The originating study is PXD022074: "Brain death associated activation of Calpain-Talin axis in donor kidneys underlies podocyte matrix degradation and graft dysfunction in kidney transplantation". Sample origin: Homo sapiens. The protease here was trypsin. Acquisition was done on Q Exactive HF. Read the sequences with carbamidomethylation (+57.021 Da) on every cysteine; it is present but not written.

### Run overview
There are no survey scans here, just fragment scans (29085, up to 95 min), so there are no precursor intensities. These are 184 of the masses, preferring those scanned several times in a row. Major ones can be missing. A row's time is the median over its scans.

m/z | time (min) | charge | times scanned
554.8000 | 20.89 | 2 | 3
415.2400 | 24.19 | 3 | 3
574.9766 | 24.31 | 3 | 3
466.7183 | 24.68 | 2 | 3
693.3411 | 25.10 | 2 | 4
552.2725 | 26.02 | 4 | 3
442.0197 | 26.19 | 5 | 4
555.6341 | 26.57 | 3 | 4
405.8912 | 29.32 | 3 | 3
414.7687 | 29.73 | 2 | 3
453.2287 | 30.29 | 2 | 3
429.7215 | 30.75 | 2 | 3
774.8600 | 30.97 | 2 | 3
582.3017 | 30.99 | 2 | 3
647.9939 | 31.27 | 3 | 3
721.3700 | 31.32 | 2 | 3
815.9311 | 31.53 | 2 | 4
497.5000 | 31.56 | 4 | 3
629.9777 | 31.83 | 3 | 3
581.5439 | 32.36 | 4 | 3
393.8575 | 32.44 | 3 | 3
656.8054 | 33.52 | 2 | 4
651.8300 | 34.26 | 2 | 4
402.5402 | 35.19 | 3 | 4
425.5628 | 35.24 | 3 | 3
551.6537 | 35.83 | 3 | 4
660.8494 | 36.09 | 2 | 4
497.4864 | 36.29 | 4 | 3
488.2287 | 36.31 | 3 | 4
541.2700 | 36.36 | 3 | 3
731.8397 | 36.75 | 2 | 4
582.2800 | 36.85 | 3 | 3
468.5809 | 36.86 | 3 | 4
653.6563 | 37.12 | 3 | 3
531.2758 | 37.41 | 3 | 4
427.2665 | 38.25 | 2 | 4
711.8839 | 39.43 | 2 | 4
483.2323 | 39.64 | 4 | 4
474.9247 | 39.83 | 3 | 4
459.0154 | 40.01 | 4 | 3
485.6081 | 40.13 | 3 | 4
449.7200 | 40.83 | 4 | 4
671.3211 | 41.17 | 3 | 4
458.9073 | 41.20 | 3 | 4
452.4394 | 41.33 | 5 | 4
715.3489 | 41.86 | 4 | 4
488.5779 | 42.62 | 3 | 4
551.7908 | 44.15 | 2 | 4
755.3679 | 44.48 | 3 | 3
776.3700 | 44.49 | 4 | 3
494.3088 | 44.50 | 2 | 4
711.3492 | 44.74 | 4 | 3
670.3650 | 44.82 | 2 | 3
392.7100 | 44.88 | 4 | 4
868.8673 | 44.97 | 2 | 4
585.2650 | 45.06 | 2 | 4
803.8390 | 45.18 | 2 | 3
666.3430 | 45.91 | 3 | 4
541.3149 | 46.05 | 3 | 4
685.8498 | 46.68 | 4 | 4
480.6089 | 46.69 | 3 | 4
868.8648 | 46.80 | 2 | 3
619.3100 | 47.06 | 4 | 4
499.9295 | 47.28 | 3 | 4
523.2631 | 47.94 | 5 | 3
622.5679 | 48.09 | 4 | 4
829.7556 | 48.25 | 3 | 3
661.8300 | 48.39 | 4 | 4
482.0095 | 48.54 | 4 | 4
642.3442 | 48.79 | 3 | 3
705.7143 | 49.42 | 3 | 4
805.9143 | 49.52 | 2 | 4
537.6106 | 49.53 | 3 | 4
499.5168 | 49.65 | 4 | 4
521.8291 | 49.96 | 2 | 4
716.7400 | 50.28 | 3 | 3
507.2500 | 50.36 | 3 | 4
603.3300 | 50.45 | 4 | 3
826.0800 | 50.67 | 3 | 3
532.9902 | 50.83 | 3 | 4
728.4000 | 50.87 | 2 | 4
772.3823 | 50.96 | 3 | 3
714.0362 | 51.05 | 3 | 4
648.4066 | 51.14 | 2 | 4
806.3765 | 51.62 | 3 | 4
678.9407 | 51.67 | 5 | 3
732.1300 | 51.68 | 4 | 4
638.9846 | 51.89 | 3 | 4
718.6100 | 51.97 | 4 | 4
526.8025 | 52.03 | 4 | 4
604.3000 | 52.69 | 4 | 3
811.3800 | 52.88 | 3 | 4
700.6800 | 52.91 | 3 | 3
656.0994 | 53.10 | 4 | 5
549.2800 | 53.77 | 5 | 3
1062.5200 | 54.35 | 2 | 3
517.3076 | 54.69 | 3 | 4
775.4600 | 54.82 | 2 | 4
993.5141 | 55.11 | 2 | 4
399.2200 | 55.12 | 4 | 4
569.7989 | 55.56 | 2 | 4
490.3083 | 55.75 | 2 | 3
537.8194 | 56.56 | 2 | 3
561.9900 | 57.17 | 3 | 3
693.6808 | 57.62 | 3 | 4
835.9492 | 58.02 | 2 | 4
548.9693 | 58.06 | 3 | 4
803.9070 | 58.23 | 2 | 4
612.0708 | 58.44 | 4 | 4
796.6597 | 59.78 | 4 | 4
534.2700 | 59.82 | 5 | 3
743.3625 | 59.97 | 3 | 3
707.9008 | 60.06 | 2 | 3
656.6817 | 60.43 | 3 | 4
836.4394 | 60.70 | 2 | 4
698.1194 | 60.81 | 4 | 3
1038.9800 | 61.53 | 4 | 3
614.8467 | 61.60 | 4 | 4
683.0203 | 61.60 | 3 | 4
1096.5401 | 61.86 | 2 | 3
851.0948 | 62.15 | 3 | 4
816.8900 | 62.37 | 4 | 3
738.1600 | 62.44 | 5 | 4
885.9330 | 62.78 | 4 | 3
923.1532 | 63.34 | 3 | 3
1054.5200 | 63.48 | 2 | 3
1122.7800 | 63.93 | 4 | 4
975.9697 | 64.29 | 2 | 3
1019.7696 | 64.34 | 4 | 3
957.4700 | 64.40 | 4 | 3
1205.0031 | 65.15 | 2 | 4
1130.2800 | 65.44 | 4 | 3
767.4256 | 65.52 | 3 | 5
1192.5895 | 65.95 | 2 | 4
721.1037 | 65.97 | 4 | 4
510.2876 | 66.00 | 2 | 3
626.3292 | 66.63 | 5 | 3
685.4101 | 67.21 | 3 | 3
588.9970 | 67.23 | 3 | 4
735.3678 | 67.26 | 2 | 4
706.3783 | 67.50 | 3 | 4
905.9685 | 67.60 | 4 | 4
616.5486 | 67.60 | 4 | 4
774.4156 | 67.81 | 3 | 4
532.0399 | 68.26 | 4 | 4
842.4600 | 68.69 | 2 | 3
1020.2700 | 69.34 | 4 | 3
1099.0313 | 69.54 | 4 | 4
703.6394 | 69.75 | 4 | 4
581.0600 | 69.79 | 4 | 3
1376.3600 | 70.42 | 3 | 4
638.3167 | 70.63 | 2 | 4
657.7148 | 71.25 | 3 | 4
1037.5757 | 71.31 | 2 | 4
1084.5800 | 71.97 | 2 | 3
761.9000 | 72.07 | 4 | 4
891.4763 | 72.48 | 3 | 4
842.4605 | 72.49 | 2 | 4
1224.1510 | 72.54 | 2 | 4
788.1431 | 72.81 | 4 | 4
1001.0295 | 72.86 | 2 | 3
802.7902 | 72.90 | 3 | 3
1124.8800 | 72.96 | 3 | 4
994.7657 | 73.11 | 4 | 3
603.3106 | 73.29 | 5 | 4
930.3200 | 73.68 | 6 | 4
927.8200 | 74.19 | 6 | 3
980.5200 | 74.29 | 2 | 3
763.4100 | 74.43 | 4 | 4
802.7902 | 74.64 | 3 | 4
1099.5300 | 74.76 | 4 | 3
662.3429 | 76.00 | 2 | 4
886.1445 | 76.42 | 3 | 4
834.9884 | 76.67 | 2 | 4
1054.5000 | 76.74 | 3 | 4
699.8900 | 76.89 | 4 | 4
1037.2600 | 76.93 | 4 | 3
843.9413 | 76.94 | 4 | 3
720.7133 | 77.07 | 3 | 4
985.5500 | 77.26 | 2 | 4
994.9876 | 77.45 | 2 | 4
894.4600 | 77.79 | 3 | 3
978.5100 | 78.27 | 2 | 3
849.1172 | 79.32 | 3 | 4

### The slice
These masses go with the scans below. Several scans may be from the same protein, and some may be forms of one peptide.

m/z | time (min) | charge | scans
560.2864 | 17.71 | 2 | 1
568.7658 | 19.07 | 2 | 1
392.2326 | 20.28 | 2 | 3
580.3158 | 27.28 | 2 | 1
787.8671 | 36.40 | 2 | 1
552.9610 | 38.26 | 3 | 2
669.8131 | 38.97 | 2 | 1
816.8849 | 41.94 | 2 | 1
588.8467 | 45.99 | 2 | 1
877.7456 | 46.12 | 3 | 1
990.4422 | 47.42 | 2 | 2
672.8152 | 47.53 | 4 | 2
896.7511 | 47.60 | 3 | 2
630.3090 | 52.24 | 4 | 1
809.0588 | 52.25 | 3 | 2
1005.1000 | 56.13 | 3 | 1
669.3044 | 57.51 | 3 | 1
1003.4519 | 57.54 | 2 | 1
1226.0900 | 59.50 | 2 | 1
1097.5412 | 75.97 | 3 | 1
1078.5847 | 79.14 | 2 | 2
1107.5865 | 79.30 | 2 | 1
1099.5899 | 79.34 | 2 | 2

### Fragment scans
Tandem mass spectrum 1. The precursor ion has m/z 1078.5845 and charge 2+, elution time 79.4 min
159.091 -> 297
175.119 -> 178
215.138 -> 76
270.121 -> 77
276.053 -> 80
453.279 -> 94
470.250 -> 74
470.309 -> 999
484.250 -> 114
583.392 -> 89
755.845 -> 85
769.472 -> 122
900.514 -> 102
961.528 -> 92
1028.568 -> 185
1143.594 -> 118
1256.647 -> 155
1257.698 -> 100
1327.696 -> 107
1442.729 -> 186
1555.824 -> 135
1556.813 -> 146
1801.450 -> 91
Identified fragments: 159.091 = Imm-W, 175.119 = y(1), 215.138 = b(2), 453.279 = y(4)-NH3, 470.309 = y(4), 484.250 = b(4)-H2O, 583.392 = y(5), 769.472 = y(6), 900.514 = y(7), 1028.568 = y(8), 1143.594 = y(9), 1256.647 = b(11), 1327.696 = y(11), 1442.729 = y(12), 1555.824 = y(13)
ID: TLWTVLDAIDQMWLPVVR (high)
Protein: Phosphoglycerate mutase 1 (PGAM1, P18669) (or a close relative)

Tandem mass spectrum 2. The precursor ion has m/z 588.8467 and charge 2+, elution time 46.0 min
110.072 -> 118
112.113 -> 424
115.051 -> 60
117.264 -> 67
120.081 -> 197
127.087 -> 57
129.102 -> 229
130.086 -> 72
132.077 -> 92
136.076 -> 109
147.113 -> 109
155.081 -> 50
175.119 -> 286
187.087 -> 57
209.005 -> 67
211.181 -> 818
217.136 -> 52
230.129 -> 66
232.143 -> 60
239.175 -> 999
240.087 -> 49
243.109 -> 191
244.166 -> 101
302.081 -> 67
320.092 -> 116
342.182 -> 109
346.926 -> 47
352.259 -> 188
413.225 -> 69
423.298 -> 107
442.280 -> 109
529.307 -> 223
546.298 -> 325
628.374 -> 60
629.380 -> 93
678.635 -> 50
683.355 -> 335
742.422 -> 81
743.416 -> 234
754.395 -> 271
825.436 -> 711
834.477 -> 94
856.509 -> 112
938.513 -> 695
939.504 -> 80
Identified fragments: 110.072 = Imm-H, 175.119 = y(1), 211.181 = a(2), 239.175 = b(2), 342.182 = y(6)²⁺, 352.259 = b(3), 413.225 = y(8)²⁺, 423.298 = b(4), 546.298 = y(5), 683.355 = y(6), 754.395 = y(7), 825.436 = y(8), 938.513 = y(9)
ID: [+26.0157]-VLIAAHGNSLR (medium)
Protein: Phosphoglycerate mutase 1 (PGAM1, P18669) (or a close relative), if the peptide is right

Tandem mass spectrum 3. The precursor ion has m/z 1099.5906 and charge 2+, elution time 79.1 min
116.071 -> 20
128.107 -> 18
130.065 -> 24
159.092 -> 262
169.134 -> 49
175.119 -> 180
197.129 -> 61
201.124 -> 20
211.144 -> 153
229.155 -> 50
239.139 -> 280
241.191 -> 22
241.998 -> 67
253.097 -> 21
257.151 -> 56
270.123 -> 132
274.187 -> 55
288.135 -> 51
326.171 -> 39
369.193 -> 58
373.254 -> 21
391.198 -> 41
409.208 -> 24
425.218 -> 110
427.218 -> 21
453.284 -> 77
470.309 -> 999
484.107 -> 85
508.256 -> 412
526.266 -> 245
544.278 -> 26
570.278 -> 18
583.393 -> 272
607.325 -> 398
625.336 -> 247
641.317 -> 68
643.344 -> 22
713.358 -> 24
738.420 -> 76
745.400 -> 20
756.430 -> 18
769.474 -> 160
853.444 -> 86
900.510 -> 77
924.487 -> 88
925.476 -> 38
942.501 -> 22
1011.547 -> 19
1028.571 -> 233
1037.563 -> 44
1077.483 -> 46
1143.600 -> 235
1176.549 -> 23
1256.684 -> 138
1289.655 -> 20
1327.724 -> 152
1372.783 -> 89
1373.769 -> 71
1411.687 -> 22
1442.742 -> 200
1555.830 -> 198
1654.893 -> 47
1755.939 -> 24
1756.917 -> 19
Relative to scan 1, this peptide measures about 42.01 Da heavier. Recurring here: scan 1's y(5), y(6), y(7), y(8), y(9), y(11), y(12) and y(13). Moved by the same mass: that scan's b(2) to 257.151.
Identified fragments: 116.071 = a(1), 159.092 = Imm-W, 169.134 = internal PV-CO, 175.119 = y(1), 197.129 = internal PV, 201.124 = internal TV, 211.144 = internal LP, 229.155 = a(2), 239.139 = b(2)-H2O, 257.151 = b(2), 270.123 = internal WT-H2O, 274.187 = y(2), 288.135 = internal WT, 373.254 = y(3), 425.218 = b(3)-H2O, 453.284 = y(4)-NH3, 470.309 = y(4), 526.266 = b(4)-H2O, 544.278 = b(4), 583.393 = y(5), 625.336 = b(5)-H2O, 643.344 = b(5), 713.358 = y(12)-NH3²⁺, 738.420 = b(6)-H2O, 756.430 = b(6), 769.474 = y(6), 853.444 = b(7)-H2O, 900.510 = y(7), 924.487 = b(8)-H2O, 942.501 = b(8), 1011.547 = y(8)-NH3, 1028.571 = y(8), 1037.563 = b(9)-H2O, 1143.600 = y(9), 1256.684 = y(10), 1327.724 = y(11), 1411.687 = b(12)-H2O, 1442.742 = y(12), 1555.830 = y(13), 1654.893 = y(14), 1755.939 = y(15)
ID: [+42.0106]-TLWTVLDAIDQMWLPVVR (low)
Protein: Phosphoglycerate mutase 1 (PGAM1, P18669) (or a close relative), if the peptide is right

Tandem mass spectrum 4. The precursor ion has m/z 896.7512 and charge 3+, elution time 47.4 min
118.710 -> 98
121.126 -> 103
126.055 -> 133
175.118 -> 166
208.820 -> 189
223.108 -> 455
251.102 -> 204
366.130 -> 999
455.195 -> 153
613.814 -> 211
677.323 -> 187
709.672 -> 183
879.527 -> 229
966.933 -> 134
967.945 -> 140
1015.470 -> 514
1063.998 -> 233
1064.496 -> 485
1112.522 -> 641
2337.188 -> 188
Identified fragments: 175.118 = y(1), 223.108 = a(2), 251.102 = b(2), 366.130 = b(3), 455.195 = internal PPME, 613.814 = y(10)²⁺, 1015.470 = y(17)²⁺, 1063.998 = y(18)²⁺, 1064.496 = y(18)²⁺+i, 1112.522 = y(19)²⁺
ID: SYDVPPPPMEPDHPFYSNISKDR (fairly high)
Protein: Phosphoglycerate mutase 1 (PGAM1, P18669) (or a close relative)

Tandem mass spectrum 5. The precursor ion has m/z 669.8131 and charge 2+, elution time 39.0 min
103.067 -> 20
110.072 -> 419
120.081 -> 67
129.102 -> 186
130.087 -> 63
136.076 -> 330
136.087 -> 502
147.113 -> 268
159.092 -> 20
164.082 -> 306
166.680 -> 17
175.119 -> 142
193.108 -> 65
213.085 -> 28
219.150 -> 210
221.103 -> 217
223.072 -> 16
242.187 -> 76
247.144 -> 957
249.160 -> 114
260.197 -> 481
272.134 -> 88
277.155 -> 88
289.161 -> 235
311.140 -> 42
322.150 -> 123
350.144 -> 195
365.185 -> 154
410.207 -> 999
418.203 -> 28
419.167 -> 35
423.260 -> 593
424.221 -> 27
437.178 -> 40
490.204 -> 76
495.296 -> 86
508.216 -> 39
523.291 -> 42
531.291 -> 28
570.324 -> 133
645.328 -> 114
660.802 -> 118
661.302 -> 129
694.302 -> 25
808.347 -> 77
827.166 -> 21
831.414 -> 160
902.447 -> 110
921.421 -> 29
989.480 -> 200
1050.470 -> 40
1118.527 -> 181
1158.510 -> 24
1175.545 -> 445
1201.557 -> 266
Identified fragments: 110.072 = Imm-H, 136.087 = a(1), 159.092 = Imm-W, 164.082 = b(1), 175.119 = y(1), 193.108 = a(2), 221.103 = b(2), 272.134 = y(2)-NH3, 289.161 = y(2), 322.150 = a(3), 350.144 = b(3), 418.203 = y(3), 419.167 = b(4)-H2O, 437.178 = b(4), 490.204 = b(5)-H2O, 508.216 = b(5), 531.291 = y(4), 645.328 = y(5), 660.802 = p-H2O²⁺, 661.302 = p-NH3²⁺, 694.302 = b(6), 831.414 = y(6), 902.447 = y(7), 921.421 = b(8), 989.480 = y(8), 1050.470 = b(9), 1118.527 = y(9), 1158.510 = y(10)-NH3, 1175.545 = y(10)
ID: [+26.0157]-HGESAWNLENR (medium)
Protein: Phosphoglycerate mutase 1 (PGAM1, P18669), if the peptide is right

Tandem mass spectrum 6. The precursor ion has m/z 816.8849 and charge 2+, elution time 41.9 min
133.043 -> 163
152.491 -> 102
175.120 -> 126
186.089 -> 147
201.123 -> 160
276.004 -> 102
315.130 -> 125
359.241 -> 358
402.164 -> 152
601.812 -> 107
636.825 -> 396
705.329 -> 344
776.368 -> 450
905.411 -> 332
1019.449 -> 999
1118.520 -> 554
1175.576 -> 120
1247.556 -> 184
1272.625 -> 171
Identified fragments: 133.043 = Imm-C(cam), 175.120 = y(1), 201.123 = b(2), 315.130 = internal GQE, 359.241 = y(3), 705.329 = y(6), 776.368 = y(7), 905.411 = y(8), 1019.449 = y(9), 1118.520 = y(10), 1247.556 = y(11)
ID: ISGQEVNEAACDIAR (high)
Protein: Betaine--homocysteine S-methyltransferase 1 (BHMT, Q93088)

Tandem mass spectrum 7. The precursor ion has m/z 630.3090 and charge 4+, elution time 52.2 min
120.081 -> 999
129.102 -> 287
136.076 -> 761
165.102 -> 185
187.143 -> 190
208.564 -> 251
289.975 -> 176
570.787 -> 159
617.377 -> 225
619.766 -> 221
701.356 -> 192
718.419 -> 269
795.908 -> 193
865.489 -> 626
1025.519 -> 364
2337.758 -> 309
Identified fragments: 120.081 = Imm-F, 136.076 = Imm-Y, 617.377 = y(5), 718.419 = y(6), 865.489 = y(7), 1025.519 = y(8)
ID: GGQALRDAGYEFDICFTSVQKR (low)
Protein: Phosphoglycerate mutase 1 (PGAM1, P18669), if the peptide is right

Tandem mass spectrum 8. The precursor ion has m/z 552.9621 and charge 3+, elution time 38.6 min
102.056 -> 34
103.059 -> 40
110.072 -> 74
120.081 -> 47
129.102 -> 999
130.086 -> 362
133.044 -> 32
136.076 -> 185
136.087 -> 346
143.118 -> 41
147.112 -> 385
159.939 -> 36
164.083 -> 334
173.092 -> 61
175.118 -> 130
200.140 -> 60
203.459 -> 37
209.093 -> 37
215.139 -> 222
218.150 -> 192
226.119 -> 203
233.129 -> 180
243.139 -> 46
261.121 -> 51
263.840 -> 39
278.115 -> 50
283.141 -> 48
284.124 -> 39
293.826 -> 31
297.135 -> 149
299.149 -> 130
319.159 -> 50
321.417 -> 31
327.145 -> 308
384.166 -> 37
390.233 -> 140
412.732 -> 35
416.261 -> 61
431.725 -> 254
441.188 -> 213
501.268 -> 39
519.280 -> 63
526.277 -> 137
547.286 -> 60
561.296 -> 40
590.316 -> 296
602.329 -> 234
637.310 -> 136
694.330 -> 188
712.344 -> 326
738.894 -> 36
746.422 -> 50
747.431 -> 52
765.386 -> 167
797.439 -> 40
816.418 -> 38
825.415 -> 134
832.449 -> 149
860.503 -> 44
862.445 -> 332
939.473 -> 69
Identified fragments: 102.056 = Imm-E, 110.072 = Imm-H, 129.102 = y(1)-H2O, 130.086 = y(1)-NH3, 136.076 = Imm-Y, 136.087 = a(1), 147.112 = y(1), 164.083 = b(1), 173.092 = internal TA, 200.140 = y(2)-H2O, 215.139 = internal LT, 218.150 = y(2), 278.115 = internal YGG, 299.149 = a(2), 319.159 = b(6)-H2O²⁺, 327.145 = b(2), 384.166 = b(3), 390.233 = y(4), 441.188 = b(4), 501.268 = y(5)-H2O, 519.280 = y(5), 547.286 = p-NH3³⁺, 561.296 = b(11)-NH3²⁺, 590.316 = y(6), 637.310 = b(6)-H2O, 694.330 = b(7)-H2O, 712.344 = b(7), 738.894 = y(15)-NH3²⁺, 825.415 = b(8), 832.449 = y(8), 939.473 = b(9)
ID: [+26.0157]-HYGGLTGLNKAETAAK (fairly high)
Protein: Phosphoglycerate mutase 1 (PGAM1, P18669) (or a close relative)

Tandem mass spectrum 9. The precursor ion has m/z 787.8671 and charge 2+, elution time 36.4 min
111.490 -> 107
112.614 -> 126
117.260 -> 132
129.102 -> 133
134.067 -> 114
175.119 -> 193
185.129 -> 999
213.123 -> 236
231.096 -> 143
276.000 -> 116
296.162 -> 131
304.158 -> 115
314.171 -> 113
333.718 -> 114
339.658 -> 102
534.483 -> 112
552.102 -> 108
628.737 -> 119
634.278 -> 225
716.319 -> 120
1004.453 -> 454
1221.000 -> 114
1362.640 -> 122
Identified fragments: none made
ID: no reliable match

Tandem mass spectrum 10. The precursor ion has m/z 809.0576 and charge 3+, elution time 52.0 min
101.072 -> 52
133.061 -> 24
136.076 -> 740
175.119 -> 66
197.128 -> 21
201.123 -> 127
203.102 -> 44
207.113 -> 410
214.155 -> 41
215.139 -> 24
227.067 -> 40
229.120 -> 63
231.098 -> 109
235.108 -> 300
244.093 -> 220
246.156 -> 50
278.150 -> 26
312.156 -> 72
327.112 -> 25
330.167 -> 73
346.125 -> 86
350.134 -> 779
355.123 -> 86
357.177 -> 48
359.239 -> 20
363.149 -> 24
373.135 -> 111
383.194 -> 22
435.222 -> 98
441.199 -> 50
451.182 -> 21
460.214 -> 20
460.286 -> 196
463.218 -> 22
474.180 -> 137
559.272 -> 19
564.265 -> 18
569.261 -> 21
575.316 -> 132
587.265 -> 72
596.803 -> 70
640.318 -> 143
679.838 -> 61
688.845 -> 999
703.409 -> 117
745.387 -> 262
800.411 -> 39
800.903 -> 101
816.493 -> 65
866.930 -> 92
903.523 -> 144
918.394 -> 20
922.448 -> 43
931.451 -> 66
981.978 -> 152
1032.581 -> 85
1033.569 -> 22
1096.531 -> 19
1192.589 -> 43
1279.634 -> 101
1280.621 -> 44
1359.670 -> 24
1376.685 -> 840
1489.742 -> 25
Identified fragments: 101.072 = Imm-Q, 136.076 = Imm-Y, 175.119 = y(1), 197.128 = internal LT-H2O, 201.123 = internal SL, 203.102 = internal TE-CO, 207.113 = a(2), 215.139 = internal LT, 229.120 = internal DL, 231.098 = internal TE, 235.108 = b(2), 244.093 = internal DQ, 246.156 = y(2), 312.156 = internal DLT-H2O, 330.167 = internal DLT, 346.125 = internal TED, 350.134 = b(3), 355.123 = internal EDQ-H2O, 357.177 = internal DQL, 359.239 = y(3), 373.135 = internal EDQ, 435.222 = a(4), 460.286 = y(4), 463.218 = b(4), 474.180 = internal TEDQ, 564.265 = b(5), 575.316 = y(5), 596.803 = y(10)²⁺, 640.318 = y(11)²⁺, 679.838 = y(12)-H2O²⁺, 688.845 = y(12)²⁺, 703.409 = y(6), 745.387 = y(13)²⁺, 800.411 = y(14)-H2O²⁺, 800.903 = y(14)-NH3²⁺, 816.493 = y(7), 866.930 = y(15)²⁺, 903.523 = y(8), 922.448 = y(16)-H2O²⁺, 931.451 = y(16)²⁺, 981.978 = y(17)²⁺, 1192.589 = y(10), 1279.634 = y(11), 1376.685 = y(12)
ID: YADLTEDQLPSCESLKDTIAR (high)
Protein: Phosphoglycerate mutase 1 (PGAM1, P18669)

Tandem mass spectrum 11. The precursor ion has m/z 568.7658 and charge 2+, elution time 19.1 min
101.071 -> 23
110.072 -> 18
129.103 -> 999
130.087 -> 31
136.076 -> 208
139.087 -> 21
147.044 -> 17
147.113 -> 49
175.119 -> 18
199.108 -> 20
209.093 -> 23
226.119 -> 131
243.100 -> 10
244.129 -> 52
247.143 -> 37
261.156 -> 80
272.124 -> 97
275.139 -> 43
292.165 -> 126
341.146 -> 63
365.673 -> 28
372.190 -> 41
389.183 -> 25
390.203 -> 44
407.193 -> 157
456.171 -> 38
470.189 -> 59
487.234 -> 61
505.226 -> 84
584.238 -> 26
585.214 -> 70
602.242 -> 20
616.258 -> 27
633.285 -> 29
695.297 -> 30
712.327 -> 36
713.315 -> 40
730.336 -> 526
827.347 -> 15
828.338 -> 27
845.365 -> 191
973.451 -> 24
Identified fragments: 101.071 = Imm-Q, 129.103 = y(1)-H2O, 130.087 = y(1)-NH3, 136.076 = Imm-Y, 147.113 = y(1), 226.119 = internal PQ, 244.129 = y(2)-NH3, 261.156 = y(2), 275.139 = b(2)-NH3, 292.165 = b(2), 341.146 = internal DPQ, 365.673 = y(6)²⁺, 372.190 = y(3)-H2O, 389.183 = b(3)-H2O, 390.203 = y(3), 407.193 = b(3), 456.171 = internal DPQD, 470.189 = internal PQDE, 487.234 = y(8)²⁺, 505.226 = y(4), 616.258 = y(5)-NH3, 633.285 = y(5), 712.327 = y(6)-H2O, 713.315 = y(6)-NH3, 730.336 = y(6), 827.347 = y(7)-H2O, 828.338 = y(7)-NH3, 845.365 = y(7), 973.451 = y(8)
ID: YKDPQDENK (high)
Protein: DCN1-like protein 1 (DCUN1D1, Q96GG9) (or a close relative)

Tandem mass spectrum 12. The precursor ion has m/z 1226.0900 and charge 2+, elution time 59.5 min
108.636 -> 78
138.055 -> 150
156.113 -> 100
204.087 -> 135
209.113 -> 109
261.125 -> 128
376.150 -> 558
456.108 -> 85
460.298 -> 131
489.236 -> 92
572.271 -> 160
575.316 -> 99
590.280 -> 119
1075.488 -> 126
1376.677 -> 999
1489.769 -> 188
Identified fragments: 261.125 = b(2), 376.150 = b(3), 489.236 = b(4), 572.271 = b(5)-H2O, 575.316 = y(5), 590.280 = b(5), 1075.488 = b(9), 1376.677 = y(12), 1489.769 = y(13)
ID: [+26.0157]-YADLTEDQLPSCESLKDTIAR (very low)
Protein: Phosphoglycerate mutase 1 (PGAM1, P18669), if the peptide is right

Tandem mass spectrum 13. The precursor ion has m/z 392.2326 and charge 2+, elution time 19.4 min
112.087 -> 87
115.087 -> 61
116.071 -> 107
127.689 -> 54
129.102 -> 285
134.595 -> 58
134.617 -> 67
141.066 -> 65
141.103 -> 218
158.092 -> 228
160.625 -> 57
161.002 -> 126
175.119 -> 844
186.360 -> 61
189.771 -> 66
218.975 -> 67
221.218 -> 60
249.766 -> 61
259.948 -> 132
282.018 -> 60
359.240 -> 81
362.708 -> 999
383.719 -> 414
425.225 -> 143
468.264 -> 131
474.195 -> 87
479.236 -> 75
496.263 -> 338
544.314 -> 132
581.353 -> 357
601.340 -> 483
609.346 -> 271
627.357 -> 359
Identified fragments: 112.087 = Imm-R-NH3, 158.092 = y(1)-NH3, 175.119 = y(1), 359.240 = y(3), 383.719 = p-NH3²⁺, 425.225 = b(4), 468.264 = a(5), 479.236 = b(5)-NH3, 496.263 = b(5), 544.314 = y(5), 581.353 = a(6), 601.340 = y(6), 609.346 = b(6)
ID: [+26.0157]-RGGQALR (fairly high)
Protein: Phosphoglycerate mutase 1 (PGAM1, P18669) (or a close relative)

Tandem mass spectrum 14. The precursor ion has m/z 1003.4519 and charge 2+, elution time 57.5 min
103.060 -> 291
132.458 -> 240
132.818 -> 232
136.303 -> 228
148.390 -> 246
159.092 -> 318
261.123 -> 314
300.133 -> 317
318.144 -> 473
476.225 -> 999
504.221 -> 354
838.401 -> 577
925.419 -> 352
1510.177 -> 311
Identified fragments: 159.092 = Imm-W, 261.123 = b(2), 300.133 = b(3)-H2O, 318.144 = b(3), 476.225 = y(4), 504.221 = b(4), 838.401 = y(8), 925.419 = y(9)
ID: [+26.0157]-FSGWYDADLSPAGHEEAK (low)
Protein: Phosphoglycerate mutase 1 (PGAM1, P18669), if the peptide is right

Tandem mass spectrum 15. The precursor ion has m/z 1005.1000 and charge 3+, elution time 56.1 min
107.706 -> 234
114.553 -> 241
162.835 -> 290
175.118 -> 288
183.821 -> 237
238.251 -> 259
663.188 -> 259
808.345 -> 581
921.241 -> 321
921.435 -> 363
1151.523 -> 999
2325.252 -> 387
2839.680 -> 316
Identified fragments: 808.345 = b(7), 921.435 = y(8), 1151.523 = b(10)
ID: AATQCEFSKQEFMDGMTELGCDSIEK isolated at M+1 (low)
Protein: DCN1-like protein 1 (DCUN1D1, Q96GG9), if the peptide is right

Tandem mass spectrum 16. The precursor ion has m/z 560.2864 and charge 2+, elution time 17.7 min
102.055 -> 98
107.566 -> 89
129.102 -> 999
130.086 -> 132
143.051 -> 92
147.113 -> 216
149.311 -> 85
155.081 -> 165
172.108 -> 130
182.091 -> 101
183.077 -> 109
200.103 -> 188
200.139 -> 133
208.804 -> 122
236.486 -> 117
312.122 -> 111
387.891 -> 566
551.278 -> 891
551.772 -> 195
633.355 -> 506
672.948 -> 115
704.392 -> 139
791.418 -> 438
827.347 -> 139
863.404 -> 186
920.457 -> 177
Identified fragments: 102.055 = Imm-E, 129.102 = y(1)-H2O, 130.086 = y(1)-NH3, 147.113 = y(1), 172.108 = a(2), 182.091 = b(2)-H2O, 183.077 = b(2)-NH3, 200.103 = b(2), 200.139 = internal AK, 312.122 = b(3)-NH3, 551.278 = p-H2O²⁺, 551.772 = p-NH3²⁺, 633.355 = y(6), 704.392 = y(7), 791.418 = y(8), 827.347 = b(9)-H2O
ID: QAESASEAAKK (high)
Protein: B-cell receptor-associated protein 31 (BCAP31, P51572)

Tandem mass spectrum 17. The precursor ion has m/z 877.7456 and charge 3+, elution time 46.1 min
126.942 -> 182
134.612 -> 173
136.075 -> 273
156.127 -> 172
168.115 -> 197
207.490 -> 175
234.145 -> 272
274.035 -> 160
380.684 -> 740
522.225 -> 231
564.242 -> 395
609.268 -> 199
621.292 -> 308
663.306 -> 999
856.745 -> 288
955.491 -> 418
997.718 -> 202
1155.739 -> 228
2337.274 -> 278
Identified fragments: 136.075 = Imm-Y, 234.145 = y(2), 380.684 = b(6)²⁺, 564.242 = b(4), 609.268 = internal PFYSN, 663.306 = b(5), 955.491 = y(8)
ID: [+42.0106]-RSYDVPPPPM[+15.9949]EPDHPFYSNISK (very low)
Protein: Phosphoglycerate mutase 1 (PGAM1, P18669) (or a close relative), if the peptide is right

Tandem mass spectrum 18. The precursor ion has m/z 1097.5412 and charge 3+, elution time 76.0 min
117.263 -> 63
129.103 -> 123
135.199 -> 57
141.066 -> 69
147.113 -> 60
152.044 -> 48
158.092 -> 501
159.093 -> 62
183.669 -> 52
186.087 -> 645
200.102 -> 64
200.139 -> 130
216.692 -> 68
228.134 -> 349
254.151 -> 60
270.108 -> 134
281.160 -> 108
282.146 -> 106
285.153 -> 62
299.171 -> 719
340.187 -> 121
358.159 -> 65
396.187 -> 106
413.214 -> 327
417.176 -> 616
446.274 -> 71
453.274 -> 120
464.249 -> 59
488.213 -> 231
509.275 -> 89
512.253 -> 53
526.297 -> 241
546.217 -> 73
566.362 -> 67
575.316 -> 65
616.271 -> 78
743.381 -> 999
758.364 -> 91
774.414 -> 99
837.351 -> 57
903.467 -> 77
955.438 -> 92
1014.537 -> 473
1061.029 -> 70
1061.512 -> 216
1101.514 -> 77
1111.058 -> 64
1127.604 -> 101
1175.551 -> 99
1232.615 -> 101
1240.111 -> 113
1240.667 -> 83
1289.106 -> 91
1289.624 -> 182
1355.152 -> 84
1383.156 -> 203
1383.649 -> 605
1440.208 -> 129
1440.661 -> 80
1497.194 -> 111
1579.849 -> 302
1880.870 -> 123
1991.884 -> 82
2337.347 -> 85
Identified fragments: 129.103 = y(1)-H2O, 147.113 = y(1), 158.092 = a(2), 159.093 = Imm-W, 186.087 = b(2), 281.160 = b(3)-H2O, 282.146 = b(3)-NH3, 285.153 = internal NIG, 299.171 = b(3), 358.159 = internal VEE, 396.187 = b(4)-NH3, 413.214 = b(4), 446.274 = y(3), 509.275 = b(5)-NH3, 526.297 = b(5), 575.316 = y(4), 774.414 = y(6), 903.467 = y(7), 1061.029 = y(18)²⁺, 1232.615 = y(10), 1383.156 = y(24)²⁺, 1383.649 = y(24)²⁺+i
ID: NALNIGMVEEVLQSSDETKSLEEAQEWLK (fairly high)
Protein: Ethylmalonyl-CoA decarboxylase (ECHDC1, Q9NTX5)

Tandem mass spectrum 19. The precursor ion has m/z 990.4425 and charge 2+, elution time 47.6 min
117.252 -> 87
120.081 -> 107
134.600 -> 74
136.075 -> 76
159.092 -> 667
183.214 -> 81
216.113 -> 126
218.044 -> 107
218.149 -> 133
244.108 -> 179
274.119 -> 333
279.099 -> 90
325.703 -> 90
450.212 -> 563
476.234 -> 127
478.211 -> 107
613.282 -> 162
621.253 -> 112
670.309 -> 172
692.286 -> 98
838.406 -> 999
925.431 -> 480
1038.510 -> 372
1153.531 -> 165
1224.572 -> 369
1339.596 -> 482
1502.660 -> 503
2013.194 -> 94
Identified fragments: 120.081 = Imm-F, 136.075 = Imm-Y, 159.092 = Imm-W, 216.113 = internal GW-CO, 218.149 = y(2), 244.108 = internal GW, 274.119 = b(3)-H2O, 450.212 = a(4), 476.234 = y(4), 478.211 = b(4), 613.282 = y(5), 621.253 = internal PAGHEE, 670.309 = y(6), 838.406 = y(8), 925.431 = y(9), 1038.510 = y(10), 1153.531 = y(11), 1224.572 = y(12), 1339.596 = y(13), 1502.660 = y(14)
ID: FSGWYDADLSPAGHEEAK (high)
Protein: Phosphoglycerate mutase 1 (PGAM1, P18669)

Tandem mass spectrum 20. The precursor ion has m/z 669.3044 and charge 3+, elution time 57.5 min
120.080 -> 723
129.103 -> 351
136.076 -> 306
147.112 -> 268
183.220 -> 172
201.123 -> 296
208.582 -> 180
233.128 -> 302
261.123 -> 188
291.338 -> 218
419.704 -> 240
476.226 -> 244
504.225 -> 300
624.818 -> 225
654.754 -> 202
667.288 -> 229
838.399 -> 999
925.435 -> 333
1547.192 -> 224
Identified fragments: 120.080 = Imm-F, 129.103 = y(1)-H2O, 136.076 = Imm-Y, 147.112 = y(1), 201.123 = y(2)-NH3, 233.128 = a(2), 261.123 = b(2), 419.704 = y(8)²⁺, 476.226 = y(4), 504.225 = b(4), 667.288 = b(5), 838.399 = y(8), 925.435 = y(9)
ID: [+26.0157]-FSGWYDADLSPAGHEEAK (low)
Protein: Phosphoglycerate mutase 1 (PGAM1, P18669), if the peptide is right

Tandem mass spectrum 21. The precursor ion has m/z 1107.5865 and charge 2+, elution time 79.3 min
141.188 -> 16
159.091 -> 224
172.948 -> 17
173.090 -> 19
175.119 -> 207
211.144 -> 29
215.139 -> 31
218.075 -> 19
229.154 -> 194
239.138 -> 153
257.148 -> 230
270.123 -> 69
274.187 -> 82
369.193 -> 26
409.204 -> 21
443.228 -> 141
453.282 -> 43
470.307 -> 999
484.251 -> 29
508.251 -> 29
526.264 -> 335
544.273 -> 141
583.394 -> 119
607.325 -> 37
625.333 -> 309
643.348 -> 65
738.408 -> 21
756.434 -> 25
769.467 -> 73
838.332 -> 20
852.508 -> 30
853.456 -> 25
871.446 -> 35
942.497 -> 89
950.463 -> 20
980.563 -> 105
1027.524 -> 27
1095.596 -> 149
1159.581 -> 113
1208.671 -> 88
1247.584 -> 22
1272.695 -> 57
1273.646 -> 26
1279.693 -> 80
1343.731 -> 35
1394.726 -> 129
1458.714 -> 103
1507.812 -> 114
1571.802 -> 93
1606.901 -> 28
Relative to scan 1, the neutral mass is about 58.00 Da heavier. The peaks in common include that scan's y(1), y(4), y(5) and y(6).
Identified fragments: 159.091 = Imm-W, 175.119 = y(1), 211.144 = internal LP, 229.154 = a(2), 239.138 = b(2)-H2O, 257.148 = b(2), 274.187 = y(2), 443.228 = b(3), 453.282 = y(4)-NH3, 470.307 = y(4), 526.264 = b(4)-H2O, 544.273 = b(4), 583.394 = y(5), 625.333 = b(5)-H2O, 643.348 = b(5), 738.408 = b(6)-H2O, 756.434 = b(6), 769.467 = y(6), 852.508 = y(7)-CH4SO, 853.456 = b(7)-H2O, 871.446 = b(7), 942.497 = b(8), 980.563 = y(8)-CH4SO, 1027.524 = y(8)-NH3, 1095.596 = y(9)-CH4SO, 1159.581 = y(9), 1208.671 = y(10)-CH4SO, 1272.695 = y(10), 1343.731 = y(11), 1458.714 = y(12), 1571.802 = y(13), 1606.901 = y(14)-CH4SO
ID: [+42.0106]-TLWTVLDAIDQM[+15.9949]WLPVVR (fairly high)
Protein: Phosphoglycerate mutase 1 (PGAM1, P18669) (or a close relative)

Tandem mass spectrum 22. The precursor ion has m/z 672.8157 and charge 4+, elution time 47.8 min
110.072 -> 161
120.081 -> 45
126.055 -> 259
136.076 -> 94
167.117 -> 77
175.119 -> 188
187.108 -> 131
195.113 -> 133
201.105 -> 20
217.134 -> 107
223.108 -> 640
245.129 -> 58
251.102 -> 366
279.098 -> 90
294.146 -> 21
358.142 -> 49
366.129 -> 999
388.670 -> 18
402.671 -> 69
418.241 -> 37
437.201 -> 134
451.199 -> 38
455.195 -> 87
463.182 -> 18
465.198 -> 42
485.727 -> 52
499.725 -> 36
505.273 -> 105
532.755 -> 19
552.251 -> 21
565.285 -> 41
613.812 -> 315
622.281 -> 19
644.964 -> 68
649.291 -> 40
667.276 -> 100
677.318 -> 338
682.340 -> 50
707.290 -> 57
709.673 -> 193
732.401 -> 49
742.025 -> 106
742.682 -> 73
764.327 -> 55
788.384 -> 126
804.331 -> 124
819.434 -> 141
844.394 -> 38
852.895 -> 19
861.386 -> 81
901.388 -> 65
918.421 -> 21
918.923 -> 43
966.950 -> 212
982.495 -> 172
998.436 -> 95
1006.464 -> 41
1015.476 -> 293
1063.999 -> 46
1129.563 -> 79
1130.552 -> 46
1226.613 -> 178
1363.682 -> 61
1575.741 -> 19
The same neutral mass as scan 4, in a different charge state and at about the same time. Shared peaks include that scan's b(2), b(3), y(1), y(10)²⁺, y(17)²⁺ and y(18)²⁺.
Identified fragments: 110.072 = Imm-H, 120.081 = Imm-F, 136.076 = Imm-Y, 167.117 = internal PP-CO, 175.119 = y(1), 195.113 = internal PP, 217.134 = internal PF-CO, 223.108 = a(2), 245.129 = internal PF, 251.102 = b(2), 279.098 = internal YD, 358.142 = internal PME, 366.129 = b(3), 418.241 = y(3), 437.201 = a(4), 455.195 = internal PPME, 465.198 = b(4), 505.273 = y(4), 552.251 = internal PPPME, 565.285 = y(9)²⁺, 613.812 = y(10)²⁺, 644.964 = y(16)³⁺, 667.276 = internal PPMEPD, 677.318 = y(17)³⁺, 682.340 = y(11)²⁺, 709.673 = y(18)³⁺, 732.401 = y(6), 742.025 = y(19)³⁺, 788.384 = y(13)²⁺, 819.434 = y(7), 844.394 = y(14)-NH3²⁺, 852.895 = y(14)²⁺, 918.421 = y(15)²⁺, 918.923 = y(15)²⁺+i, 966.950 = y(16)²⁺, 982.495 = y(8), 1006.464 = y(17)-H2O²⁺, 1015.476 = y(17)²⁺, 1063.999 = y(18)²⁺, 1129.563 = y(9), 1226.613 = y(10), 1363.682 = y(11), 1575.741 = y(13)
ID: SYDVPPPPMEPDHPFYSNISKDR (high)
Protein: Phosphoglycerate mutase 1 (PGAM1, P18669) (or a close relative)

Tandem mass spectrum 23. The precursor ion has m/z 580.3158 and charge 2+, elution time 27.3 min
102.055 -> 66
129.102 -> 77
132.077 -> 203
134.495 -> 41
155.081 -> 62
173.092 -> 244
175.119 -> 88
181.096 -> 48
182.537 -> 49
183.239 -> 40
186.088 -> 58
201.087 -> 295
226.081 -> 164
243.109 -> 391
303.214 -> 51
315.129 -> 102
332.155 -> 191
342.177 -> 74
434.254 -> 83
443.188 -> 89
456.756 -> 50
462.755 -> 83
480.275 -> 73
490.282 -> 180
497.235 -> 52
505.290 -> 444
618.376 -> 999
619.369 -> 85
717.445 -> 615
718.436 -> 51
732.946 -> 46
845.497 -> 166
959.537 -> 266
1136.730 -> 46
Identified fragments: 102.055 = Imm-E, 129.102 = y(1)-H2O, 173.092 = a(2), 201.087 = b(2), 243.109 = internal NQ, 303.214 = y(2), 315.129 = b(3), 342.177 = internal NQV, 434.254 = y(3), 443.188 = b(4), 480.275 = y(8)²⁺, 505.290 = y(4), 618.376 = y(5), 717.445 = y(6), 845.497 = y(7), 959.537 = y(8)
ID: AENQVLAMRK (high)
Protein: B-cell receptor-associated protein 31 (BCAP31, P51572)

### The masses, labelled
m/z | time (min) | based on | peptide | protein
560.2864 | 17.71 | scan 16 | QAESASEAAKK | BCAP31
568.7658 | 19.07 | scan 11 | YKDPQDENK | DCUN1D1 (or a close relative)
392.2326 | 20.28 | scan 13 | [+26.0157]-RGGQALR | PGAM1 (or a close relative)
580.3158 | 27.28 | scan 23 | AENQVLAMRK | BCAP31
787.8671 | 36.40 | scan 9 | not assigned | -
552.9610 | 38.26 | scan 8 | [+26.0157]-HYGGLTGLNKAETAAK | PGAM1 (or a close relative)
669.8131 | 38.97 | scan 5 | [+26.0157]-HGESAWNLENR (uncertain) | PGAM1, if the peptide is right
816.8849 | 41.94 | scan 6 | ISGQEVNEAACDIAR | BHMT
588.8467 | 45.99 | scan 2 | [+26.0157]-VLIAAHGNSLR (uncertain) | PGAM1 (or a close relative), if the peptide is right
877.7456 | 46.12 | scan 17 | [+42.0106]-RSYDVPPPPM[+15.9949]EPDHPFYSNISK (only a guess) | PGAM1 (or a close relative), if the peptide is right
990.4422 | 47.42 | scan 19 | FSGWYDADLSPAGHEEAK | PGAM1
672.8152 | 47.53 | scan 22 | SYDVPPPPMEPDHPFYSNISKDR | PGAM1 (or a close relative)
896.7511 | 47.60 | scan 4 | SYDVPPPPMEPDHPFYSNISKDR | PGAM1 (or a close relative)
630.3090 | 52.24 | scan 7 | GGQALRDAGYEFDICFTSVQKR (uncertain) | PGAM1, if the peptide is right
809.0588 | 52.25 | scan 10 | YADLTEDQLPSCESLKDTIAR | PGAM1
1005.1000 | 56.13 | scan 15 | AATQCEFSKQEFMDGMTELGCDSIEK isolated at M+1 (uncertain) | DCUN1D1, if the peptide is right
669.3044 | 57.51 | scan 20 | [+26.0157]-FSGWYDADLSPAGHEEAK (only a guess) | PGAM1, if the peptide is right
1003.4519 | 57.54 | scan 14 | [+26.0157]-FSGWYDADLSPAGHEEAK (only a guess) | PGAM1, if the peptide is right
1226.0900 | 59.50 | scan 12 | [+26.0157]-YADLTEDQLPSCESLKDTIAR (only a guess) | PGAM1, if the peptide is right
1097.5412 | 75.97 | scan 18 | NALNIGMVEEVLQSSDETKSLEEAQEWLK | ECHDC1
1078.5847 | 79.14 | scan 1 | TLWTVLDAIDQMWLPVVR | PGAM1 (or a close relative)
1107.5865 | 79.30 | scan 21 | [+42.0106]-TLWTVLDAIDQM[+15.9949]WLPVVR | PGAM1 (or a close relative)
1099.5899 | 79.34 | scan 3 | [+42.0106]-TLWTVLDAIDQMWLPVVR (uncertain) | PGAM1 (or a close relative), if the peptide is right

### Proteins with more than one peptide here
- Scans 1, 4, 8, 10, 13, 19, 21 and 22: 6 peptides of Phosphoglycerate mutase 1 (PGAM1, P18669). These scans cover residues 22-46, 66-83, 91-106, 118-140 and 142-162 of its 254 residues. 4 of the peptides could also come from a close relative. Scans 2, 3, 5, 7, 12, 14, 17 and 20 may belong here too.
- Scans 16 and 23: 2 peptides of B-cell receptor-associated protein 31 (BCAP31, P51572). These scans cover residues 139-149 and 205-214 of its 246 residues.